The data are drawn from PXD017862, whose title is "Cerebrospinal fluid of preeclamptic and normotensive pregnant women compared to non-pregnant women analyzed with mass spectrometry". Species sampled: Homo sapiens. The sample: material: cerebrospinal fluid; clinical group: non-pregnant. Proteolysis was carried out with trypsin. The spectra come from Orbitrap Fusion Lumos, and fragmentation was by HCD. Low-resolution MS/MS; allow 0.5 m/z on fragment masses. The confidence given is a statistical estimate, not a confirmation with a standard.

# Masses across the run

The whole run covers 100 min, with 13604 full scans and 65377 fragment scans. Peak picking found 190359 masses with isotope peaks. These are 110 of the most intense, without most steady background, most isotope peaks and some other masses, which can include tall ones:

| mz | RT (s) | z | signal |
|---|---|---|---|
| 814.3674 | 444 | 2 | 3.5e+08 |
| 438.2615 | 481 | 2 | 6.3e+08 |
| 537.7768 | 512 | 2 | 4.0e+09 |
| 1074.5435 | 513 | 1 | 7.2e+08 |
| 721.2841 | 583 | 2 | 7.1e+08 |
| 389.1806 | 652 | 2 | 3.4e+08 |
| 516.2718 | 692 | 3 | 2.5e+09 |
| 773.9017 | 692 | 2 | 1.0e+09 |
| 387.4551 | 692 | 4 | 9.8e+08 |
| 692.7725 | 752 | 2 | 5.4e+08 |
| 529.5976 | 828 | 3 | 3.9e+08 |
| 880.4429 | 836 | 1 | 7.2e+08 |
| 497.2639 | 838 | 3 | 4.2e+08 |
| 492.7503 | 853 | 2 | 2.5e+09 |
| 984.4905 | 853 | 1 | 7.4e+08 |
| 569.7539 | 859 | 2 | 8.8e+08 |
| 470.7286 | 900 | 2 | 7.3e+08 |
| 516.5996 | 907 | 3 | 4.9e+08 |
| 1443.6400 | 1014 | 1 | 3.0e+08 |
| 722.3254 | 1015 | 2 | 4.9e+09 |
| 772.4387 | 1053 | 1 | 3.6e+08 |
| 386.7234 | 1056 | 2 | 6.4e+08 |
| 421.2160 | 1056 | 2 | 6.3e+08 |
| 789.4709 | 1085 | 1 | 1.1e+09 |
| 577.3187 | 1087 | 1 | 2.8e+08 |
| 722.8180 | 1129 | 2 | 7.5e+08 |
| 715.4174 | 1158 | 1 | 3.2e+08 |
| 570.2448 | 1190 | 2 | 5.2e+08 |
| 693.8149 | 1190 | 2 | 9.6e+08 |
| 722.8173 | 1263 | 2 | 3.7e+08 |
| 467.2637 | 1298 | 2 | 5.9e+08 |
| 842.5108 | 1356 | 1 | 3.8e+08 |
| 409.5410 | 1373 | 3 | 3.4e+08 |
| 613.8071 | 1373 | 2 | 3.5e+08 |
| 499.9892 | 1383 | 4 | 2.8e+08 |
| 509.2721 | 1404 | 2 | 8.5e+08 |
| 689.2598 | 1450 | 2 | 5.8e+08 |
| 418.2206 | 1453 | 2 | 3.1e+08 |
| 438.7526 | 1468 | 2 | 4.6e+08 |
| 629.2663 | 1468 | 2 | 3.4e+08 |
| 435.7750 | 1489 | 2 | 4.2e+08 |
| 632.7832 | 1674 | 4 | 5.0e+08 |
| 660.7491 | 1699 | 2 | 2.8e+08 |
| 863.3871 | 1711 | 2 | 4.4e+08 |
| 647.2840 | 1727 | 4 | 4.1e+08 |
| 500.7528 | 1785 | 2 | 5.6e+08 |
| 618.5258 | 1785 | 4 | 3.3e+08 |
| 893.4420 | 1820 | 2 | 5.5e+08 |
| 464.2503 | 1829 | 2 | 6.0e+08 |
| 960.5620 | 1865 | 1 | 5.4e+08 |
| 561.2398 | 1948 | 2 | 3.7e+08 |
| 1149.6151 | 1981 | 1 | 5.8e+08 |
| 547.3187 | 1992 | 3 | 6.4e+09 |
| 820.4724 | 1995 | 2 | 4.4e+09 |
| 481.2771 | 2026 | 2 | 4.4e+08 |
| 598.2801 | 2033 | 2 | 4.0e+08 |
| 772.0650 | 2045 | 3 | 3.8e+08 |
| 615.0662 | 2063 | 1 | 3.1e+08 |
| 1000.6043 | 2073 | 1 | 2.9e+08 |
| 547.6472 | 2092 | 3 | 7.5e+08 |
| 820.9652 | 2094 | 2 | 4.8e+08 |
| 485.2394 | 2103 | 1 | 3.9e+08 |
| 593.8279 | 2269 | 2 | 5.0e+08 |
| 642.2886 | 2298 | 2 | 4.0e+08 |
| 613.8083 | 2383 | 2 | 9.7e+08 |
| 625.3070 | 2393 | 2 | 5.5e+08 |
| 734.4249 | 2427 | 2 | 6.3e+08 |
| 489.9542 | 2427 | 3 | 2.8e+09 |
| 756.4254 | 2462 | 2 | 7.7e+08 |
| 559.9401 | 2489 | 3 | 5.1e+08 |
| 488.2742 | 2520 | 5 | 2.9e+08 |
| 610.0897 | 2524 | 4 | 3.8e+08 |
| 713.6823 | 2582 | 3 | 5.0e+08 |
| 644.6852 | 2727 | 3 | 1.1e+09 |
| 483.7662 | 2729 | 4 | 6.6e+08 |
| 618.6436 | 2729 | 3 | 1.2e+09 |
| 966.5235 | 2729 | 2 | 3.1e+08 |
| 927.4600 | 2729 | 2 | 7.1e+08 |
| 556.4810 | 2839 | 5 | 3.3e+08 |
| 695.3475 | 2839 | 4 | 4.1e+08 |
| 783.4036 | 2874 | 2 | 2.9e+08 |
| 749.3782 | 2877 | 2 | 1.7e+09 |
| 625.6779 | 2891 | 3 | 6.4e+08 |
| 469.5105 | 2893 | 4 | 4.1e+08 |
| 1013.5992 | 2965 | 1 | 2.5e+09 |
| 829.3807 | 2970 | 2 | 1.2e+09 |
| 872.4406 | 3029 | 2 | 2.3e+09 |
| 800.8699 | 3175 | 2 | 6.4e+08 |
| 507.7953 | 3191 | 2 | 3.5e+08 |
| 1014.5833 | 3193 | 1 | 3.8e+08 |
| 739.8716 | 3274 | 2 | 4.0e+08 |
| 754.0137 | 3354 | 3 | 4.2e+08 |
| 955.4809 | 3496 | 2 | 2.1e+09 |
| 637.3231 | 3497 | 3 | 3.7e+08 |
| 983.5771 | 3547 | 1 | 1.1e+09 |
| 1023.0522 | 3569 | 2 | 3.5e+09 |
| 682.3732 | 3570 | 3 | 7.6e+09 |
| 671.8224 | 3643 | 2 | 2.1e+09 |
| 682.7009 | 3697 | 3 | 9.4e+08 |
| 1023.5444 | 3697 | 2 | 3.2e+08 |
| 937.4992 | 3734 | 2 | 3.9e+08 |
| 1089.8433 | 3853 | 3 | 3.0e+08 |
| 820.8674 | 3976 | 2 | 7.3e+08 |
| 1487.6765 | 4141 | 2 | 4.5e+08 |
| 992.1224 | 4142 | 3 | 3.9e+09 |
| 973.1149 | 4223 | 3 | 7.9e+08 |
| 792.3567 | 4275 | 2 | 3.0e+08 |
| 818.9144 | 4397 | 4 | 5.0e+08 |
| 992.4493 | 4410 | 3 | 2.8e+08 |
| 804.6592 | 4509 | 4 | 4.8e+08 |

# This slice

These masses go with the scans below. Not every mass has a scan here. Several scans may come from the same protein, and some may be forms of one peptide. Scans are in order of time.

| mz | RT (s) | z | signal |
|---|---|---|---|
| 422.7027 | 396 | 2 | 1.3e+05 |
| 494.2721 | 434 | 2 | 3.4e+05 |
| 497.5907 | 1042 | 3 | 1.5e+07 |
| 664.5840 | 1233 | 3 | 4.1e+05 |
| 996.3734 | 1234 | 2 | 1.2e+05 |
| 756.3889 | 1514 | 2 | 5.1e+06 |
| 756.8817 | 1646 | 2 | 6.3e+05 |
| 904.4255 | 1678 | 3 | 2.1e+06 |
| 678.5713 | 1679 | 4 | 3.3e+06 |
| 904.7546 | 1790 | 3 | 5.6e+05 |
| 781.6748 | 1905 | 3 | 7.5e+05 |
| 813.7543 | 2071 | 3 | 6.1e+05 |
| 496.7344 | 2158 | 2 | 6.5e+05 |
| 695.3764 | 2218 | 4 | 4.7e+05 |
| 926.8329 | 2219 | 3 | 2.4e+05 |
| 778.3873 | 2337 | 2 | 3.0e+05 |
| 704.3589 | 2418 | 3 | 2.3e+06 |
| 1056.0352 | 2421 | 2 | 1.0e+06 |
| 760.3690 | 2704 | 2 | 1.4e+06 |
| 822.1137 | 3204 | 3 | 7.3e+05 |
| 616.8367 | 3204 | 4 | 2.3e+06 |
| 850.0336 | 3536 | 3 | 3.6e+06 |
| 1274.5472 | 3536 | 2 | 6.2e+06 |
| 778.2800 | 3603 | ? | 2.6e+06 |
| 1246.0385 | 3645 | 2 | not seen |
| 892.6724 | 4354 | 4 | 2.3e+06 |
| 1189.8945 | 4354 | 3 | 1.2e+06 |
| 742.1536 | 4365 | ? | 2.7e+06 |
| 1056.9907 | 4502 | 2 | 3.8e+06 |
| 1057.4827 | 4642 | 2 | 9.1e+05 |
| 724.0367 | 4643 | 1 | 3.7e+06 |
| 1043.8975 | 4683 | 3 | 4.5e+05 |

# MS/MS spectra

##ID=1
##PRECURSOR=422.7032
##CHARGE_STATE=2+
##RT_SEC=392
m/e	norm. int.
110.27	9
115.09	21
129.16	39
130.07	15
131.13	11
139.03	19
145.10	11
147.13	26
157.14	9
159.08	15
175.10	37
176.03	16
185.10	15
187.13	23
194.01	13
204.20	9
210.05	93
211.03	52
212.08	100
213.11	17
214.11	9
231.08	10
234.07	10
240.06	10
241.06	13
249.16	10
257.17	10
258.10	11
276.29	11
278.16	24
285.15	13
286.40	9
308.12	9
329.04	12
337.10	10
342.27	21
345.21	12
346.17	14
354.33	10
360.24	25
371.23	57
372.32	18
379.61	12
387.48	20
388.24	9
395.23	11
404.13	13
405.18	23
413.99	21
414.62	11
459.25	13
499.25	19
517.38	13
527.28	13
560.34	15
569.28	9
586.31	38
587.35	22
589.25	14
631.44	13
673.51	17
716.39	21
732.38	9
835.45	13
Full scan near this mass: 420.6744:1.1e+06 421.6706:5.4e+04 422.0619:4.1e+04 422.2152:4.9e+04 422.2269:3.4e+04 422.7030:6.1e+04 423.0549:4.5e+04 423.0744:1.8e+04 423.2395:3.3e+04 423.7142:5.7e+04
Sequence: ALC(+57.02)EHSK - 80%
Ions assigned:
mz,ion
147.13,y1
234.07,y2
371.23,y3
185.10,b2
345.21,b3
129.16,y1-H2O
157.14,a2
413.99,precursor-H2O^2
372.32,y3 isotope

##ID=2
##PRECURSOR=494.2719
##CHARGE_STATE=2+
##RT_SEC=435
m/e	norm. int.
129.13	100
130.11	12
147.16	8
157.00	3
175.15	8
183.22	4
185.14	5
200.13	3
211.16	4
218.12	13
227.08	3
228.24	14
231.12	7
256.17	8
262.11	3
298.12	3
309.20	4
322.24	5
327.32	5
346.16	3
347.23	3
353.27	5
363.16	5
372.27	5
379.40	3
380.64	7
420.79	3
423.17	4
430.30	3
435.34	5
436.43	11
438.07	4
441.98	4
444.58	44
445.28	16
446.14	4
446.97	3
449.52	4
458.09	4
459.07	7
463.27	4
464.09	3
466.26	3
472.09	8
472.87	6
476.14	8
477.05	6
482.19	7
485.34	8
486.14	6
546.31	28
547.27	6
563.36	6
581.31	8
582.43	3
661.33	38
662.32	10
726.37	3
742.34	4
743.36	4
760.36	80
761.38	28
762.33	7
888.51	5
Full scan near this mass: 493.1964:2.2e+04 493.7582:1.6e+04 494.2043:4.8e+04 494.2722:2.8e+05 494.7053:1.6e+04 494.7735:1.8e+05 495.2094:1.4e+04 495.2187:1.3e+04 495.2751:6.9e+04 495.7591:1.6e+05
Sequence: VKVDSHFR - 99%
Ions assigned:
mz,ion
175.15,y1
322.24,y2
546.31,y4
661.33,y5
760.36,y6
888.51,y7
444.58,y7^2
228.24,b2
327.32,b3
742.34,y6-H2O
743.36,y6-NH3
211.16,b2-NH3
309.20,b3-H2O
256.17,b5-H2O^2
200.13,a2
485.34,precursor-H2O^2
547.27,y4 isotope
662.32,y5 isotope
761.38,y6 isotope

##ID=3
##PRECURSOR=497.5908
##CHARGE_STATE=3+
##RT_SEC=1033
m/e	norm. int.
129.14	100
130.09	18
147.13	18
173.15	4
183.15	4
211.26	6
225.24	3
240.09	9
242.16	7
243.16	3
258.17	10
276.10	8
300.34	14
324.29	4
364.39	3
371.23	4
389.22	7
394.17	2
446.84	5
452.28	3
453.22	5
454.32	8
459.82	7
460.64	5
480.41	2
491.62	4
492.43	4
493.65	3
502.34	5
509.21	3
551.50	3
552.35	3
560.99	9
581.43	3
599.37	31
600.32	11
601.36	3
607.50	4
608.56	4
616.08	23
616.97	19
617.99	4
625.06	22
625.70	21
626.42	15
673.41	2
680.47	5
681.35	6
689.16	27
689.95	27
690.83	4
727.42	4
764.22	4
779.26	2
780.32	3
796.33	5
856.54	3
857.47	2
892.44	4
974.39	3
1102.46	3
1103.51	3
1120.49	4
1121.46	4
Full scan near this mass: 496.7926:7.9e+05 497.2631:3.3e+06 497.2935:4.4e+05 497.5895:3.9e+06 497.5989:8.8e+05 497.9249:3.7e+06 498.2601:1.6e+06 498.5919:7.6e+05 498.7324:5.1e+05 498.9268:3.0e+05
Sequence: QEIMTLKEEQNK - 70%
Ions assigned:
mz,ion
147.13,y1
389.22,y3
1120.49,y9
560.99,y9^2
258.17,b2
502.34,b4
616.08,b10^2
129.14,y1-H2O
240.09,b2-H2O

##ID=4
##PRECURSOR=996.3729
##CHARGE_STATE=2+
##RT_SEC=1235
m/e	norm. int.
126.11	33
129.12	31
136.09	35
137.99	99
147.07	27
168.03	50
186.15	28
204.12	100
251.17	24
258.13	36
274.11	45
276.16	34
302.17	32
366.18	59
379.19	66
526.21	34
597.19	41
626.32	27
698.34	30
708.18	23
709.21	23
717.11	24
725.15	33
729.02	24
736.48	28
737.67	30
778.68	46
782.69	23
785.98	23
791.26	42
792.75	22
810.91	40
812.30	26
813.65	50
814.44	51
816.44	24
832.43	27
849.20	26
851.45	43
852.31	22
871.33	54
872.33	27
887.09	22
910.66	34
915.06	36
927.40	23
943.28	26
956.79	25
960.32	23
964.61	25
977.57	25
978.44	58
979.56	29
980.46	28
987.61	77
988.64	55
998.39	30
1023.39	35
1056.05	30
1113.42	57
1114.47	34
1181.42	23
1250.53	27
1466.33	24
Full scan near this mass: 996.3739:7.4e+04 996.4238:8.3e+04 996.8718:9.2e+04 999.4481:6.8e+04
Sequence: YSDASDCHGEDSQAFCEK - 99%
Ions assigned:
mz,ion
147.07,y1
276.16,y2
379.19,y3
526.21,y4
597.19,y5
812.30,y7
927.40,y8
1113.42,y10
1250.53,y11
813.65,y15^2
871.33,y16^2
915.06,y17^2
251.17,b2
366.18,b3
698.34,b13^2
129.12,y1-H2O
987.61,precursor-H2O^2
1114.47,y10 isotope

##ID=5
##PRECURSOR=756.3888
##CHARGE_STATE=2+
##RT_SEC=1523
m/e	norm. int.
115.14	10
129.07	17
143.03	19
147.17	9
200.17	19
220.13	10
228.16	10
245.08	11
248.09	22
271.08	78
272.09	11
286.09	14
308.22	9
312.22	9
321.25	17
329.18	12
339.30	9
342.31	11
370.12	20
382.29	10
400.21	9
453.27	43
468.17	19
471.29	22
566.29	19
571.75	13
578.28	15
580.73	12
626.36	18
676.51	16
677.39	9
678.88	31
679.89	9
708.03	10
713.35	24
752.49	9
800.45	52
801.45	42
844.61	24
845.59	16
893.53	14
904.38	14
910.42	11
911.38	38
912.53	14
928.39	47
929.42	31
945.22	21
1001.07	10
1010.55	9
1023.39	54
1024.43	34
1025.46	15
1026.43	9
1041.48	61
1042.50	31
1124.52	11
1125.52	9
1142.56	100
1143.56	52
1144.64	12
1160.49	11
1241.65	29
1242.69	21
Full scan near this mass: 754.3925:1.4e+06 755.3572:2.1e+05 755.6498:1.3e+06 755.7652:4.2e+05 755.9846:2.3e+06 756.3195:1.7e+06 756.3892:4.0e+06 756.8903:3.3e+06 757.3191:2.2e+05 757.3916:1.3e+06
Sequence: AAQVTIQSSGTFSSK - 99%
Ions assigned:
mz,ion
147.17,y1
321.25,y3
468.17,y4
626.36,y6
713.35,y7
800.45,y8
928.39,y9
1041.48,y10
1142.56,y11
571.75,y11^2
1241.65,y12
143.03,b2
271.08,b3
370.12,b4
471.29,b5
129.07,y1-H2O
910.42,y9-H2O
911.38,y9-NH3
1124.52,y11-H2O
453.27,b5-H2O
566.29,b6-H2O
115.14,a2
912.53,y9-NH3 isotope
929.42,y9 isotope
1042.50,y10 isotope
1143.56,y11 isotope
1242.69,y12 isotope

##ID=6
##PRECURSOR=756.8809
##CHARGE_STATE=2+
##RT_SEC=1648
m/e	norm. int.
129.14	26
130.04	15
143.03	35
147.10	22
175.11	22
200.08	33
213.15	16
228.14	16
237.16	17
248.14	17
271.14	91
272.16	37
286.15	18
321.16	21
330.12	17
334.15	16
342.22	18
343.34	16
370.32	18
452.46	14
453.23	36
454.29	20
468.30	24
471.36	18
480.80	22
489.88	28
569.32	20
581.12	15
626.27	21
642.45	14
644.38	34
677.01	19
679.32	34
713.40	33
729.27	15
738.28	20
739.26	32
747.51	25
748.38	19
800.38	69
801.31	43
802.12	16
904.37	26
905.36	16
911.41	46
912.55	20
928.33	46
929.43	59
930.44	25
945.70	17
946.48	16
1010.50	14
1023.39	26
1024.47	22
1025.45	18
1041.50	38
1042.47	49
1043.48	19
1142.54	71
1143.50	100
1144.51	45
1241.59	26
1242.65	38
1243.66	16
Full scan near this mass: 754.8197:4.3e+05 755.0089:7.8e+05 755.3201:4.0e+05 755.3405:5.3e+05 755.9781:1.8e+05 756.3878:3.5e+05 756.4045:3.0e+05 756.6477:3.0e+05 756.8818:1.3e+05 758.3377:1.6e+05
Relative to scan 5, this peptide measures about 0.98 Da heavier. Shared peaks include scan 5's b3, b4, b5, y1, y3, y4, y6 and y8.
Sequence: AAQVTIQ(+0.98)SSGTFSSK - 90%
Ions assigned:
mz,ion
147.10,y1
321.16,y3
468.30,y4
569.32,y5
626.27,y6
800.38,y8
929.43,y9
1042.47,y10
1143.50,y11
1242.65,y12
143.03,b2
271.14,b3
370.32,b4
471.36,b5
129.14,y1-H2O
677.01,y13-H2O^2
453.23,b5-H2O
342.22,a4
713.40,y7 or b7
801.31,y8 isotope
930.44,y9 isotope
1043.48,y10 isotope
1144.51,y11 isotope
1243.66,y12 isotope

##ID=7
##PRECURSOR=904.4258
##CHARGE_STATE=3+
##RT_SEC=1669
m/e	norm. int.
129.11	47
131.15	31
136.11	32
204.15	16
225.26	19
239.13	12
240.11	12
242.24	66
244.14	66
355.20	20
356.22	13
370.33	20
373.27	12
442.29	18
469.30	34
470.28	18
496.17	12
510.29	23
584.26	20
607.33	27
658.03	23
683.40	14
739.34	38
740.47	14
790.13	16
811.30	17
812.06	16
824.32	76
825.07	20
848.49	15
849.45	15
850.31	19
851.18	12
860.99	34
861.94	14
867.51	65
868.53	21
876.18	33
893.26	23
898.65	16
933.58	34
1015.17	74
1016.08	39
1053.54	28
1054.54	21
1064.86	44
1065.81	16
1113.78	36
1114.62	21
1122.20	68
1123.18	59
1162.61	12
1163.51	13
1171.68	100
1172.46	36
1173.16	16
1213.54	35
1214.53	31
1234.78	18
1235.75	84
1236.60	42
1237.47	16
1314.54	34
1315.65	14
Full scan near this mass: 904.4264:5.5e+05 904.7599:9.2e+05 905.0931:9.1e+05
Sequence: IQKVDVYDEGSYTC(+57.02)SVQTQHEPK - 99%
Ions assigned:
mz,ion
244.14,y2
373.27,y3
510.29,y4
739.34,y6
867.51,y7
1053.54,y9
1213.54,y10
607.33,y10^2
1314.54,y11
658.03,y11^2
811.30,y14^2
876.18,y15^2
933.58,y16^2
1015.17,y17^2
1064.86,y18^2
1122.20,y19^2
1171.68,y20^2
1235.75,y21^2
824.32,y21^3
242.24,b2
469.30,b4
683.40,b6
1234.78,b21^2
129.11,y1-H2O
355.20,y3-H2O
849.45,y7-H2O
1162.61,y20-H2O^2
370.33,y6^2 or b3
584.26,b5 or y15^3
898.65,precursor-H2O^3
136.11,Imm-Y
740.47,y6 isotope
868.53,y7 isotope
1054.54,y9 isotope
1214.53,y10 isotope
1315.65,y11 isotope

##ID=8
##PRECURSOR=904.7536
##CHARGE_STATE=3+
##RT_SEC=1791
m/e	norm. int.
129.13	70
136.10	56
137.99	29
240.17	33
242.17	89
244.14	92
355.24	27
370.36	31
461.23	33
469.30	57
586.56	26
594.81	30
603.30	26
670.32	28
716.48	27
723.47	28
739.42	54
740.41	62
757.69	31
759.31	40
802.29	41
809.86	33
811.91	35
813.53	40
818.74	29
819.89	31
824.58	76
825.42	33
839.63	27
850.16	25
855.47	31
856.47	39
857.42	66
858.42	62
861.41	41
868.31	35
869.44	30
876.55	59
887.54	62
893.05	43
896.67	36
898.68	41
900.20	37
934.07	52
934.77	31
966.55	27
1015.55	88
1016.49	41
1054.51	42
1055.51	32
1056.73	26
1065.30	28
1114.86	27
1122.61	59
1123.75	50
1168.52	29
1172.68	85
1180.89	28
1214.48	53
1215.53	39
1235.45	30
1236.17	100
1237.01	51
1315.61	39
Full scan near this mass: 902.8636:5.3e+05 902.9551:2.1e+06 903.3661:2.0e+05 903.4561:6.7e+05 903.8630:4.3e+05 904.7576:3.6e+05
Sequence: IQKVDVYDEGSYTC(+57.02)SVQ(+0.98)TQHEPK - 50%; alternatively IQKVDVYDEGSYTC(+57.02)SVQTQ(+0.98)HEPK - 45%
Same sequence; the site is what is uncertain.
Ions assigned (best match):
mz,ion
244.14,y2
739.42,y6
868.31,y7
1054.51,y9
1214.48,y10
1315.61,y11
811.91,y14^2
876.55,y15^2
934.07,y16^2
1015.55,y17^2
1065.30,y18^2
1122.61,y19^2
1236.17,y21^2
824.58,y21^3
242.17,b2
469.30,b4
129.13,y1-H2O
355.24,y3-H2O
370.36,b3 or y6^2
136.10,Imm-Y
1055.51,y9 isotope
1215.53,y10 isotope

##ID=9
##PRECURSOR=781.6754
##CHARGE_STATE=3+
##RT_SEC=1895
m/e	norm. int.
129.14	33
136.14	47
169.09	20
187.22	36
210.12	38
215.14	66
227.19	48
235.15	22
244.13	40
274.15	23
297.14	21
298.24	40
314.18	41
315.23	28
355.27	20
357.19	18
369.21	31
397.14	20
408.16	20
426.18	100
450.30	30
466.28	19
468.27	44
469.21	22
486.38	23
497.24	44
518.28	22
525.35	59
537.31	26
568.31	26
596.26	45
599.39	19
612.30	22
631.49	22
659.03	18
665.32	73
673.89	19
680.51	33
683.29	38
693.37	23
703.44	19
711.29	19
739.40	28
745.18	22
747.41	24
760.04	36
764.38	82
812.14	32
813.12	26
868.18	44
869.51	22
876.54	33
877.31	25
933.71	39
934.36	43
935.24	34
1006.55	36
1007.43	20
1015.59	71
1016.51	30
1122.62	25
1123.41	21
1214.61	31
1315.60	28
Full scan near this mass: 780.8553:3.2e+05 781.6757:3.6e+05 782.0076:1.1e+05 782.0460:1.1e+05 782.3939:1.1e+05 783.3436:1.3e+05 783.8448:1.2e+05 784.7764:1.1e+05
Relative to scan 7, this peptide measures about 368.25 Da lighter. Shared peaks include scan 7's y2, y6, y15^2, y17^2 and y19^2.
Sequence: VDVYDEGSYTC(+57.02)SVQ(+0.98)TQHEPK - 85%; alternatively VDVYDEGSYTC(+57.02)SVQTQ(+0.98)HEPK - 10%
Same sequence; the site is what is uncertain.
Ions assigned (best match):
mz,ion
244.13,y2
739.40,y6
868.18,y7
1214.61,y10
1315.60,y11
812.14,y14^2
876.54,y15^2
934.36,y16^2
1015.59,y17^2
1122.62,y19^2
215.14,b2
314.18,b3
129.14,y1-H2O
355.27,y3-H2O
693.37,a6
187.22,a2 or y3^2
136.14,Imm-Y

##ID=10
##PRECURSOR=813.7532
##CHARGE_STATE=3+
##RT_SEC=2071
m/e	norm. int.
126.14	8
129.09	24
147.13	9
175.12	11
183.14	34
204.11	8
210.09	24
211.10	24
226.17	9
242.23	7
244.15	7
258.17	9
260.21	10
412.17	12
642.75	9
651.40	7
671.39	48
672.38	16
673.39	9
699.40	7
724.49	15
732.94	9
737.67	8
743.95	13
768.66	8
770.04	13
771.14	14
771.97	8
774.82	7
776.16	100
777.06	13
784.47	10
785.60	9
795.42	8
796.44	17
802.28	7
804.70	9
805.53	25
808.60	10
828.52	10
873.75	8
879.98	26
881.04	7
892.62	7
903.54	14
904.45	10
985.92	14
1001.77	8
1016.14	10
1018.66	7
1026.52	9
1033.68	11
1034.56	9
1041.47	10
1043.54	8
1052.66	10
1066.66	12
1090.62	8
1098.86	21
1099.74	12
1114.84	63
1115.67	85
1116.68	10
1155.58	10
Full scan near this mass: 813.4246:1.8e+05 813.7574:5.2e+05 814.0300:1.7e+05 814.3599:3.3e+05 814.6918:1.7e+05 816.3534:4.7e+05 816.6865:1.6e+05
Sequence: LPPTTTC(+57.02)Q(+0.98)QQKEELLPAQDIK - 45%; alternatively LPPTTTC(+57.02)QQQ(+0.98)KEELLPAQDIK - 25%; alternatively LPPTTTC(+57.02)QQ(+0.98)QKEELLPAQDIK - 25%
Same sequence; the site is what is uncertain.
Ions assigned (best match):
mz,ion
147.13,y1
260.21,y2
671.39,y6
784.47,y7
1026.52,y9
1155.58,y10
1016.14,y17^2
1066.66,y18^2
1114.84,y19^2
743.95,y19^3
776.16,y20^3
828.52,b14^2
1090.62,b19^2
129.09,y1-H2O
242.23,y2-H2O
183.14,a2
642.75,b11^2 or y11^2
672.38,y6 isotope

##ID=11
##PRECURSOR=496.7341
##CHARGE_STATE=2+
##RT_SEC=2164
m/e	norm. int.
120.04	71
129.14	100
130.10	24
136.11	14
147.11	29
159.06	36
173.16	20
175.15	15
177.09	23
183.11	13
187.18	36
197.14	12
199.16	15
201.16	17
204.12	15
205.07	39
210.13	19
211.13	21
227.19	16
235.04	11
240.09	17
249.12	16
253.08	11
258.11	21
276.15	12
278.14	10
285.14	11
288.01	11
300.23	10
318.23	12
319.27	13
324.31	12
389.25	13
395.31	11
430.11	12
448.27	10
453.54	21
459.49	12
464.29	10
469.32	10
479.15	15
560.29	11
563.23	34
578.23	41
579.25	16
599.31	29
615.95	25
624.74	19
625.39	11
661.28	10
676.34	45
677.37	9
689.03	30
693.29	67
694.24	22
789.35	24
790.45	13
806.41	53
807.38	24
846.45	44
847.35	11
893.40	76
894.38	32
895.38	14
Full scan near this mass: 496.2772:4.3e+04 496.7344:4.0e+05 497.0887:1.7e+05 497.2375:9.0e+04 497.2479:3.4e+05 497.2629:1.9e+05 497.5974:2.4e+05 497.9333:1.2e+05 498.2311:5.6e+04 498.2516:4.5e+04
Sequence: VSIDNWCR - 99%
Ions assigned:
mz,ion
175.15,y1
278.14,y2
464.29,y3
578.23,y4
693.29,y5
806.41,y6
893.40,y7
187.18,b2
300.23,b3
789.35,y6-NH3
159.06,Imm-W
579.25,y4 isotope
694.24,y5 isotope
790.45,y6-NH3 isotope
807.38,y6 isotope
894.38,y7 isotope

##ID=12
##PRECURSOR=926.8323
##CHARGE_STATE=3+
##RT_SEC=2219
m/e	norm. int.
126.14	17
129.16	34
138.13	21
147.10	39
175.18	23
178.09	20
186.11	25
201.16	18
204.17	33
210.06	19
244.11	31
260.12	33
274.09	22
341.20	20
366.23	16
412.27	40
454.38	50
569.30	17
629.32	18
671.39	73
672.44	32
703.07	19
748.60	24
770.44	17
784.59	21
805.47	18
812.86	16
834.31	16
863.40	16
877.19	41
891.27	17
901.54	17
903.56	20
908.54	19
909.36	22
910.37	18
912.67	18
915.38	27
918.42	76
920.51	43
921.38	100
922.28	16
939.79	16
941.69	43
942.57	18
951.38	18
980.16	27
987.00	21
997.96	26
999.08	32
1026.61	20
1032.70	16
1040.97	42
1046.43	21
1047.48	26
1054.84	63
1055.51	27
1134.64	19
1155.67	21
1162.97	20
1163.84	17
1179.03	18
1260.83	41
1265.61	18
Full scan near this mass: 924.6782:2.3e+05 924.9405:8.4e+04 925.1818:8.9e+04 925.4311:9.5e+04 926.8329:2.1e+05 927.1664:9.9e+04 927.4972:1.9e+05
Sequence: ALRLPPTTTC(+57.02)QQQKEELLPAQDIK - 99%
Ions assigned:
mz,ion
147.10,y1
260.12,y2
671.39,y6
784.59,y7
1026.61,y9
1155.67,y10
770.44,y13^2
834.31,y14^2
1162.97,y20^2
341.20,b3
454.38,b4
951.38,b9
748.60,b13^2
812.86,b14^2
877.19,b15^2
941.69,b16^2
997.96,b17^2
1054.84,b18^2
129.16,y1-H2O
1265.61,y11-H2O
672.44,y6 isotope

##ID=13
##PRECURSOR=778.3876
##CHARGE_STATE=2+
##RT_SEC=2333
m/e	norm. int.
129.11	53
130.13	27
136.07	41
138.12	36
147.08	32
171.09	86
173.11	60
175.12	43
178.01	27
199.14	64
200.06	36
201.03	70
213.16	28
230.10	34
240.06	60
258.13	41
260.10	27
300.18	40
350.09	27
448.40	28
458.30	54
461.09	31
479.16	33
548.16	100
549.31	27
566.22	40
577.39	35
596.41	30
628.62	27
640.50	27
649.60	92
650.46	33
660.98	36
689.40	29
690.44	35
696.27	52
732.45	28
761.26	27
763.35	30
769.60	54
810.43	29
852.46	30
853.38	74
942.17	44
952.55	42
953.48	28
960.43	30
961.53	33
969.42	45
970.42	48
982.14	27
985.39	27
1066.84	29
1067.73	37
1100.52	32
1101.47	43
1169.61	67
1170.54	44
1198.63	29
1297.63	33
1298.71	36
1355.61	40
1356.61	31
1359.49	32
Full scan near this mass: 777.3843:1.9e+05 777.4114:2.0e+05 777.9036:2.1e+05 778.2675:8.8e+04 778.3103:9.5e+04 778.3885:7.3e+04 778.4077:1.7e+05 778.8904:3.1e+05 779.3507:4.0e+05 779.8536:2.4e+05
Sequence: VTGEGC(+57.02)VYLQ(+0.98)TSLK - 99%
Ions assigned:
mz,ion
147.08,y1
260.10,y2
448.40,y4
577.39,y5
690.44,y6
853.38,y7
952.55,y8
1169.61,y10
1298.71,y11
1355.61,y12
201.03,b2
258.13,b3
129.11,y1-H2O
173.11,a2
230.10,a3
769.60,precursor-H2O^2
136.07,Imm-Y
953.48,y8 isotope
1170.54,y10 isotope
1356.61,y12 isotope

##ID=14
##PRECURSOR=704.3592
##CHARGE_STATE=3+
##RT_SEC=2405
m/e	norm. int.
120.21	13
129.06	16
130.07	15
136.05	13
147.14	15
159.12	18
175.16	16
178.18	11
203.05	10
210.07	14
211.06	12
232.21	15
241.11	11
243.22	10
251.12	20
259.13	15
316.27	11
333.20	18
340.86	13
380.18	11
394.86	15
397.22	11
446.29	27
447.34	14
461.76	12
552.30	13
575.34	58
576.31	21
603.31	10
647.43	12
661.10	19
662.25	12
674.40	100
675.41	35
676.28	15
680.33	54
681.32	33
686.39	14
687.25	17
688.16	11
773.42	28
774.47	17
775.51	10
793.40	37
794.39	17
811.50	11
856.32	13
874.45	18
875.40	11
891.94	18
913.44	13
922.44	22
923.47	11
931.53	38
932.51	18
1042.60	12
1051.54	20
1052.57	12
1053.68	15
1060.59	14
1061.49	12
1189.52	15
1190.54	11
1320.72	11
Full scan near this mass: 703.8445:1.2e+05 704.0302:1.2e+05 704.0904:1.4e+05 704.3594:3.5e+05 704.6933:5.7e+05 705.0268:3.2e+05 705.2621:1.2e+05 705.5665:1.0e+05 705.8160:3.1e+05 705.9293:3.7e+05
Sequence: LHTEAQIQ(+0.98)EEGTVVELTGR - 85%
Ions assigned:
mz,ion
175.16,y1
232.21,y2
333.20,y3
446.29,y4
575.34,y5
674.40,y6
773.42,y7
874.45,y8
931.53,y9
1060.59,y10
1189.52,y11
251.12,b2
241.11,b4^2
552.30,b5
680.33,b6
340.86,b6^2
793.40,b7
397.22,b7^2
922.44,b8
461.76,b8^2
1051.54,b9
1042.60,y10-H2O
576.31,y5 isotope
675.41,y6 isotope
774.47,y7 isotope
794.39,b7 isotope
875.40,y8 isotope
923.47,b8 isotope
932.51,y9 isotope
1052.57,b9 isotope
1061.49,y10 isotope
1190.54,y11 isotope

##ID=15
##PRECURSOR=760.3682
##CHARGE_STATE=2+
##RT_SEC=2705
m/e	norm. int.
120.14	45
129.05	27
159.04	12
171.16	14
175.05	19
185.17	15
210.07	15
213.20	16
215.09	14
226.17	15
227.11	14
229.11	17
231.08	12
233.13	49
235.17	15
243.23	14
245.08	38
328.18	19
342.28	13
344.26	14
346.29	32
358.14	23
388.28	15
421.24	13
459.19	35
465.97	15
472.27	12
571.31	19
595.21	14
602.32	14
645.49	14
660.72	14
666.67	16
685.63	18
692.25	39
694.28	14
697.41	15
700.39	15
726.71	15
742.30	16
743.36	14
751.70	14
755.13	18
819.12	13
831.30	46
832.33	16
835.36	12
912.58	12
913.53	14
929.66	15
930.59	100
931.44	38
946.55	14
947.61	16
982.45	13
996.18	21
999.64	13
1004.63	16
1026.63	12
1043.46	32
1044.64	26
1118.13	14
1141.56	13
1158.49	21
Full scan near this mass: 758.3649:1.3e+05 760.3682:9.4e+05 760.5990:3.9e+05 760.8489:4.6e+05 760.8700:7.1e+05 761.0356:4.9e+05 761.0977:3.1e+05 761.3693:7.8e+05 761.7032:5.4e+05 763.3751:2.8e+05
Sequence: NKVDENMVIDETL - 99%
Ions assigned:
mz,ion
233.13,y2
243.23,b2
342.28,b3
700.39,b6
831.30,b7
1043.46,b9
1158.49,b10
459.19,y4-H2O
226.17,b2-NH3
1141.56,b10-NH3
215.09,a2 or y2-H2O
832.33,b7 isotope
1044.64,b9 isotope

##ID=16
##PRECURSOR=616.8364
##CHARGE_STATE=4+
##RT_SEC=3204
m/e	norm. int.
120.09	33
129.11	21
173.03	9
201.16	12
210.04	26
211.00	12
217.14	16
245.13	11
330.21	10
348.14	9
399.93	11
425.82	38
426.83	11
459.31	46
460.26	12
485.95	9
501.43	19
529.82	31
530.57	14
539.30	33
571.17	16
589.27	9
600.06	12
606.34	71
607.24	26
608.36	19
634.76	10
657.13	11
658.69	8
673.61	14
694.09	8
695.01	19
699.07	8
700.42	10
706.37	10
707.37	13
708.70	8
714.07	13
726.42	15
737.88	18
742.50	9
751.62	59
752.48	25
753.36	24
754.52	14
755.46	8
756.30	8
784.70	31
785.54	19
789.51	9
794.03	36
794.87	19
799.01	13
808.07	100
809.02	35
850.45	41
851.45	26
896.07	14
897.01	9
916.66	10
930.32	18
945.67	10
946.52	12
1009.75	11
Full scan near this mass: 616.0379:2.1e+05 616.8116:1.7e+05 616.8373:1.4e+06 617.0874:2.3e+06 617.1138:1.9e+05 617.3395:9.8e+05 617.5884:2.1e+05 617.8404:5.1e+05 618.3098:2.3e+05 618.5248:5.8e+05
Sequence: LSFVKVDSHFRQGIPFFGQVR - 99%
Ions assigned:
mz,ion
459.31,y4
606.34,y5
850.45,y7
425.82,y7^2
726.42,y12^2
530.57,y13^3
896.07,y15^2
945.67,y16^2
1009.75,y17^2
673.61,y17^3
784.70,y20^3
201.16,b2
348.14,b3
789.51,b7
658.69,b11^2
751.62,b13^2
808.07,b14^2
539.30,b14^3
930.32,b16^2
589.27,y5-NH3
946.52,y8-NH3
330.21,b3-H2O
714.07,b12-H2O^2
742.50,b13-H2O^2
120.09,Imm-F
460.26,y4 isotope
607.24,y5 isotope
851.45,y7 isotope

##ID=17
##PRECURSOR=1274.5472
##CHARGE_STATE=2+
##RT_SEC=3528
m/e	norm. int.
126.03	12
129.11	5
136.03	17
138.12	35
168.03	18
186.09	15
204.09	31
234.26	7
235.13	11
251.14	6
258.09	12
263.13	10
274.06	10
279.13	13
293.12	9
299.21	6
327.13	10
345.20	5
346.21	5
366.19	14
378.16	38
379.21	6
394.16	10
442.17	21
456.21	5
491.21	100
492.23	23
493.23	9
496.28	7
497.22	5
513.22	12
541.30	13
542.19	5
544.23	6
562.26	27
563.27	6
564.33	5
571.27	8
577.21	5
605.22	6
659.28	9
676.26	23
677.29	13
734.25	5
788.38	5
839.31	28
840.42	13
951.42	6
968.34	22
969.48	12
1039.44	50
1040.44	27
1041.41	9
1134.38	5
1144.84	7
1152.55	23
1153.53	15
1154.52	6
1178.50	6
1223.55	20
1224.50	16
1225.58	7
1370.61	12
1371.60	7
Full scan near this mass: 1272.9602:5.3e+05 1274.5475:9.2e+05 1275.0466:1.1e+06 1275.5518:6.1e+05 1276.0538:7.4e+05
Sequence: VYDYYETDEFAIAEYNAPC(+57.02)SK - 99%
Ions assigned:
mz,ion
234.26,y2
394.16,y3
491.21,y4
562.26,y5
676.26,y6
839.31,y7
968.34,y8
1039.44,y9
1152.55,y10
1223.55,y11
1370.61,y12
263.13,b2
378.16,b3
541.30,b4
1178.50,b9
129.11,y1-H2O
544.23,y5-H2O
659.28,y6-NH3
951.42,y8-NH3
235.13,a2
513.22,a4
136.03,Imm-Y
379.21,b3 isotope
492.23,y4 isotope
542.19,b4 isotope
563.27,y5 isotope
677.29,y6 isotope
840.42,y7 isotope
969.48,y8 isotope
1040.44,y9 isotope
1153.53,y10 isotope
1224.50,y11 isotope
1371.60,y12 isotope

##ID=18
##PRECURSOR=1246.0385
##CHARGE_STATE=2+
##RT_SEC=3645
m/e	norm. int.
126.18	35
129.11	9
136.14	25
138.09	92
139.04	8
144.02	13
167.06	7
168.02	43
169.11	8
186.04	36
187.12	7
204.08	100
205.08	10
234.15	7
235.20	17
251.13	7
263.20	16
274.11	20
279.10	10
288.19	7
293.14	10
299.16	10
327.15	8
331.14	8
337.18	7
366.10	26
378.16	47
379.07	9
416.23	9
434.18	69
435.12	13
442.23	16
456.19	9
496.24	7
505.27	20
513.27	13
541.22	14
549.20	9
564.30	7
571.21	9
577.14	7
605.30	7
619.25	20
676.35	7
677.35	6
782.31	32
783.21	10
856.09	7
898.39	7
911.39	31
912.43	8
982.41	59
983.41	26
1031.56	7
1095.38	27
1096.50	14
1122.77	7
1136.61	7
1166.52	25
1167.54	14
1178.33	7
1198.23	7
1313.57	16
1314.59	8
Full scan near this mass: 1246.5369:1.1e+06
Compared with scan 17, the neutral mass is about 57.02 Da lighter. Shared peaks include scan 17's b2, b3, b4, b9 and y2. Shifted by that mass: that scan's y3 to 337.18, y4 to 434.18, y5 to 505.27, y6 to 619.25, y7 to 782.31.
Sequence: VYDYYETDEFAIAEYNAPCSK - 99%
Ions assigned:
mz,ion
234.15,y2
337.18,y3
434.18,y4
505.27,y5
619.25,y6
782.31,y7
911.39,y8
982.41,y9
1095.38,y10
1166.52,y11
1313.57,y12
263.20,b2
378.16,b3
541.22,b4
1178.33,b9
129.11,y1-H2O
416.23,y4-H2O
1031.56,b8-H2O
235.20,a2
513.27,a4
676.35,a5
136.14,Imm-Y
379.07,b3 isotope
435.12,y4 isotope
783.21,y7 isotope
912.43,y8 isotope
983.41,y9 isotope
1096.50,y10 isotope
1167.54,y11 isotope
1314.59,y12 isotope

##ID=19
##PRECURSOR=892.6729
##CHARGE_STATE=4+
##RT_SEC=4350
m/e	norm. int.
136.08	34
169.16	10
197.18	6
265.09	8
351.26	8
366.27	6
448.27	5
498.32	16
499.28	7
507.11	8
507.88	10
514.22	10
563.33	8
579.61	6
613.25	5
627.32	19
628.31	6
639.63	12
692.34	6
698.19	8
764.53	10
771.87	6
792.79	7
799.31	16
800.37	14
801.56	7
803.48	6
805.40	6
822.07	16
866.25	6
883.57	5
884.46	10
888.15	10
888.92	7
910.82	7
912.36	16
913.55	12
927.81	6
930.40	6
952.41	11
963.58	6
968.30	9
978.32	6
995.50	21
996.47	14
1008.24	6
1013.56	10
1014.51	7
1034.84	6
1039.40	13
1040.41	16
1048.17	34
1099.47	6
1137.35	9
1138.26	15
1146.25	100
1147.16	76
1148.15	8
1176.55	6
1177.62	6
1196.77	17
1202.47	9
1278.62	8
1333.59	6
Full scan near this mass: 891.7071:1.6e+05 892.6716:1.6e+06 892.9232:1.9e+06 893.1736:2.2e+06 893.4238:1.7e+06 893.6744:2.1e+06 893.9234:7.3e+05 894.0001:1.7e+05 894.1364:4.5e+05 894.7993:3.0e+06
Sequence: HNVYIN(+0.98)GITYTPVSSTNEKDMYSFLEDMGLK - 98%
Ions assigned:
mz,ion
448.27,y4
563.33,y5
692.34,y6
805.40,y7
952.41,y8
1039.40,y9
1202.47,y10
1333.59,y11
910.82,y15^2
1048.17,y18^2
1146.25,y20^2
764.53,y20^3
1196.77,y21^2
351.26,b3
514.22,b4
627.32,b5
799.31,b7
912.36,b8
1013.56,b9
507.11,b9^2
1176.55,b10
884.46,a8
995.50,y17-H2O^2 or b9-H2O
888.15,precursor-H2O^4
136.08,Imm-Y
628.31,b5 isotope
913.55,b8 isotope
1014.51,b9 isotope

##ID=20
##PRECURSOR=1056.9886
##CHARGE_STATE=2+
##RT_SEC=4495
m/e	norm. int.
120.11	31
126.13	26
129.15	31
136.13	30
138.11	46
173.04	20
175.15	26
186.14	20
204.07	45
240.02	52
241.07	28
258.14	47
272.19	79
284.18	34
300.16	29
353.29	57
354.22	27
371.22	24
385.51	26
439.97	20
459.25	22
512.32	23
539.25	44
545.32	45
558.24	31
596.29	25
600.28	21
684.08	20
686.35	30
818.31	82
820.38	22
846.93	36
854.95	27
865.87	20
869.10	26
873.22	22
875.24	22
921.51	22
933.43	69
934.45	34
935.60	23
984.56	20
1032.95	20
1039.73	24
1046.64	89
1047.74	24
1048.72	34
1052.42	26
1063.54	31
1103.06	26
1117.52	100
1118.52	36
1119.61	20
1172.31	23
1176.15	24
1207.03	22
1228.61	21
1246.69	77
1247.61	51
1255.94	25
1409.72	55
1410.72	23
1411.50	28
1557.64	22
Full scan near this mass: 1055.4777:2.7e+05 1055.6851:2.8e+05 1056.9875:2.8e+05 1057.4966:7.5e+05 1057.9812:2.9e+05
Sequence: EQLGEFYEALDC(+57.02)LC(+57.02)IPR - 99%
Ions assigned:
mz,ion
175.15,y1
272.19,y2
545.32,y4
818.31,y6
933.43,y7
1046.64,y8
1117.52,y9
1246.69,y10
1409.72,y11
258.14,b2
371.22,b3
1228.61,y10-H2O
353.29,b3-H2O
539.25,b5-H2O
686.35,b6-H2O
120.11,Imm-F
136.13,Imm-Y
934.45,y7 isotope
1047.74,y8 isotope
1118.52,y9 isotope
1247.61,y10 isotope
1410.72,y11 isotope

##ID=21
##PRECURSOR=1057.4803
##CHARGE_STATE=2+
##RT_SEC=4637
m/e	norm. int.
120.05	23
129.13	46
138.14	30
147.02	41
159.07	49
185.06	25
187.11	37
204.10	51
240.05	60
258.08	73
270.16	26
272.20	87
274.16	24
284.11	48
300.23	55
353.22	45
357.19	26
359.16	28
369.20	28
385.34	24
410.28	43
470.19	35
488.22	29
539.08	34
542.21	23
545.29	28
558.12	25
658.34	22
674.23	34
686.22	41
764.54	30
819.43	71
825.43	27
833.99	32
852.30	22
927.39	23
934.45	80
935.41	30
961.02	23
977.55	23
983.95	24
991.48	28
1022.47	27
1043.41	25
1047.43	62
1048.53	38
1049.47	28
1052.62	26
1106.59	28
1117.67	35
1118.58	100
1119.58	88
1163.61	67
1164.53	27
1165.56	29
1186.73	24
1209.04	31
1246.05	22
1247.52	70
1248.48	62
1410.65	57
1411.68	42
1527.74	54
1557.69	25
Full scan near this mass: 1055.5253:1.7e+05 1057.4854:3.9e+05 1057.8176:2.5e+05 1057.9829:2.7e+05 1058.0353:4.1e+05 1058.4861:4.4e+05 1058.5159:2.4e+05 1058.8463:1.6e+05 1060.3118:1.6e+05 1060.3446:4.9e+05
Sequence: none found

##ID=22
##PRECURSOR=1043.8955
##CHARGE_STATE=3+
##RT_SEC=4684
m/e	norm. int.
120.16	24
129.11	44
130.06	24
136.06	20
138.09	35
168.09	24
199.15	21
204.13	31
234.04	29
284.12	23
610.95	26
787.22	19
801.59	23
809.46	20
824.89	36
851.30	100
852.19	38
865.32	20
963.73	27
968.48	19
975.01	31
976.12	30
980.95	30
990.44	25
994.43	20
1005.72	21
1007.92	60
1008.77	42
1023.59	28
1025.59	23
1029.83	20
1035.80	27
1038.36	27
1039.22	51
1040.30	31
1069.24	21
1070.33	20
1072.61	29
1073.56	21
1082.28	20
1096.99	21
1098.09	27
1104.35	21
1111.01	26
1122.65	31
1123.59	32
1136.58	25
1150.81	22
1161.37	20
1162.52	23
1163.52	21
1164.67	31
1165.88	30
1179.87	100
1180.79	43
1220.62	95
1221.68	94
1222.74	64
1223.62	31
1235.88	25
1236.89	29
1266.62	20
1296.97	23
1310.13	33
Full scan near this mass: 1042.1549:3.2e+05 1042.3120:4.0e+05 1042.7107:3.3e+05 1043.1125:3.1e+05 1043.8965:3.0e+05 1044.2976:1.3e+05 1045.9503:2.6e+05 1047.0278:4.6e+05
Sequence: unidentified

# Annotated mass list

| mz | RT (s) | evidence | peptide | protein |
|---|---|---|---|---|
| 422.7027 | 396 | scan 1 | ALC(+57.02)EHSK (uncertain) | - |
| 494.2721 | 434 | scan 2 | VKVDSHFR | A2M (or a close relative) |
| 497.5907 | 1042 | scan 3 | QEIMTLKEEQNK (uncertain) | CENPF, if the peptide is right |
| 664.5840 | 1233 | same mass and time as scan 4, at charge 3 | YSDASDCHGEDSQAFCEK | A2M |
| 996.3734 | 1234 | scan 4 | YSDASDCHGEDSQAFCEK | A2M |
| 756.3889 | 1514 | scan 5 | AAQVTIQSSGTFSSK | A2M |
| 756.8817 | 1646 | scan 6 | AAQVTIQ(+0.98)SSGTFSSK | A2M |
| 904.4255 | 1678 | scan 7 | IQKVDVYDEGSYTC(+57.02)SVQTQHEPK | LSAMP |
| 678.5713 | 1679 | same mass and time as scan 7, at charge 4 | IQKVDVYDEGSYTC(+57.02)SVQTQHEPK | LSAMP |
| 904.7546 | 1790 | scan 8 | IQKVDVYDEGSYTC(+57.02)SVQ(+0.98)TQHEPK (site uncertain) | LSAMP |
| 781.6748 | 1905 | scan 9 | VDVYDEGSYTC(+57.02)SVQ(+0.98)TQHEPK (site uncertain) | LSAMP |
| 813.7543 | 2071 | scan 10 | LPPTTTC(+57.02)Q(+0.98)QQKEELLPAQDIK (site uncertain) | CFB |
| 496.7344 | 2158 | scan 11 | VSIDNWCR | APLP2 |
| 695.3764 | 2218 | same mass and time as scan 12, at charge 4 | ALRLPPTTTC(+57.02)QQQKEELLPAQDIK | CFB |
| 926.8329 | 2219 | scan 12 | ALRLPPTTTC(+57.02)QQQKEELLPAQDIK | CFB |
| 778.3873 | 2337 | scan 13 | VTGEGC(+57.02)VYLQ(+0.98)TSLK | A2M |
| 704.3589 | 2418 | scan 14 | LHTEAQIQ(+0.98)EEGTVVELTGR | A2M |
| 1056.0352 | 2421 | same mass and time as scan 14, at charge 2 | LHTEAQIQ(+0.98)EEGTVVELTGR | A2M |
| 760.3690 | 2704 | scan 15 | NKVDENMVIDETL | APLP2 |
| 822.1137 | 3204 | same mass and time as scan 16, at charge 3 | LSFVKVDSHFRQGIPFFGQVR | A2M |
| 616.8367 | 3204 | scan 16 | LSFVKVDSHFRQGIPFFGQVR | A2M |
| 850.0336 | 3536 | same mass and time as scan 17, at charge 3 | VYDYYETDEFAIAEYNAPC(+57.02)SK | A2M |
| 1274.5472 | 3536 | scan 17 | VYDYYETDEFAIAEYNAPC(+57.02)SK | A2M |
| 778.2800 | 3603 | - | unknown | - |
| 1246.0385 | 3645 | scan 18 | VYDYYETDEFAIAEYNAPCSK | A2M |
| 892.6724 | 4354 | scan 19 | HNVYIN(+0.98)GITYTPVSSTNEKDMYSFLEDMGLK | A2M |
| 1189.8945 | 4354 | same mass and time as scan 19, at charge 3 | HNVYIN(+0.98)GITYTPVSSTNEKDMYSFLEDMGLK | A2M |
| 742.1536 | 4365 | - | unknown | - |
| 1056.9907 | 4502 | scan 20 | EQLGEFYEALDC(+57.02)LC(+57.02)IPR | ORM2 |
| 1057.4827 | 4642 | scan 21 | unknown | - |
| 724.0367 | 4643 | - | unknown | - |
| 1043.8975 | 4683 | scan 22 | unknown | - |

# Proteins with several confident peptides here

- Scans 2, 4, 5, 6, 13, 14, 16, 17, 18 and 19: 8 peptides of Alpha-2-macroglobulin (A2M, P01023). These scans cover residues 272-289, 320-338, 350-370, 646-676, 1275-1289, 1316-1329 and 1449-1469 of its 1474 residues. 1 of the peptides could also come from a close relative.
- Scans 7, 8 and 9: 2 peptides of Limbic system-associated membrane protein (LSAMP, Q13449). These scans cover residues 98-120 of its 338 residues.
- Scans 10 and 12: 2 peptides of Complement factor B (CFB, P00751). These scans cover residues 606-629 of its 764 residues.
- Scans 11 and 15: 2 peptides of Amyloid beta precursor like protein 2 (APLP2, Q06481). These scans cover residues 110-117 and 647-659 of its 763 residues.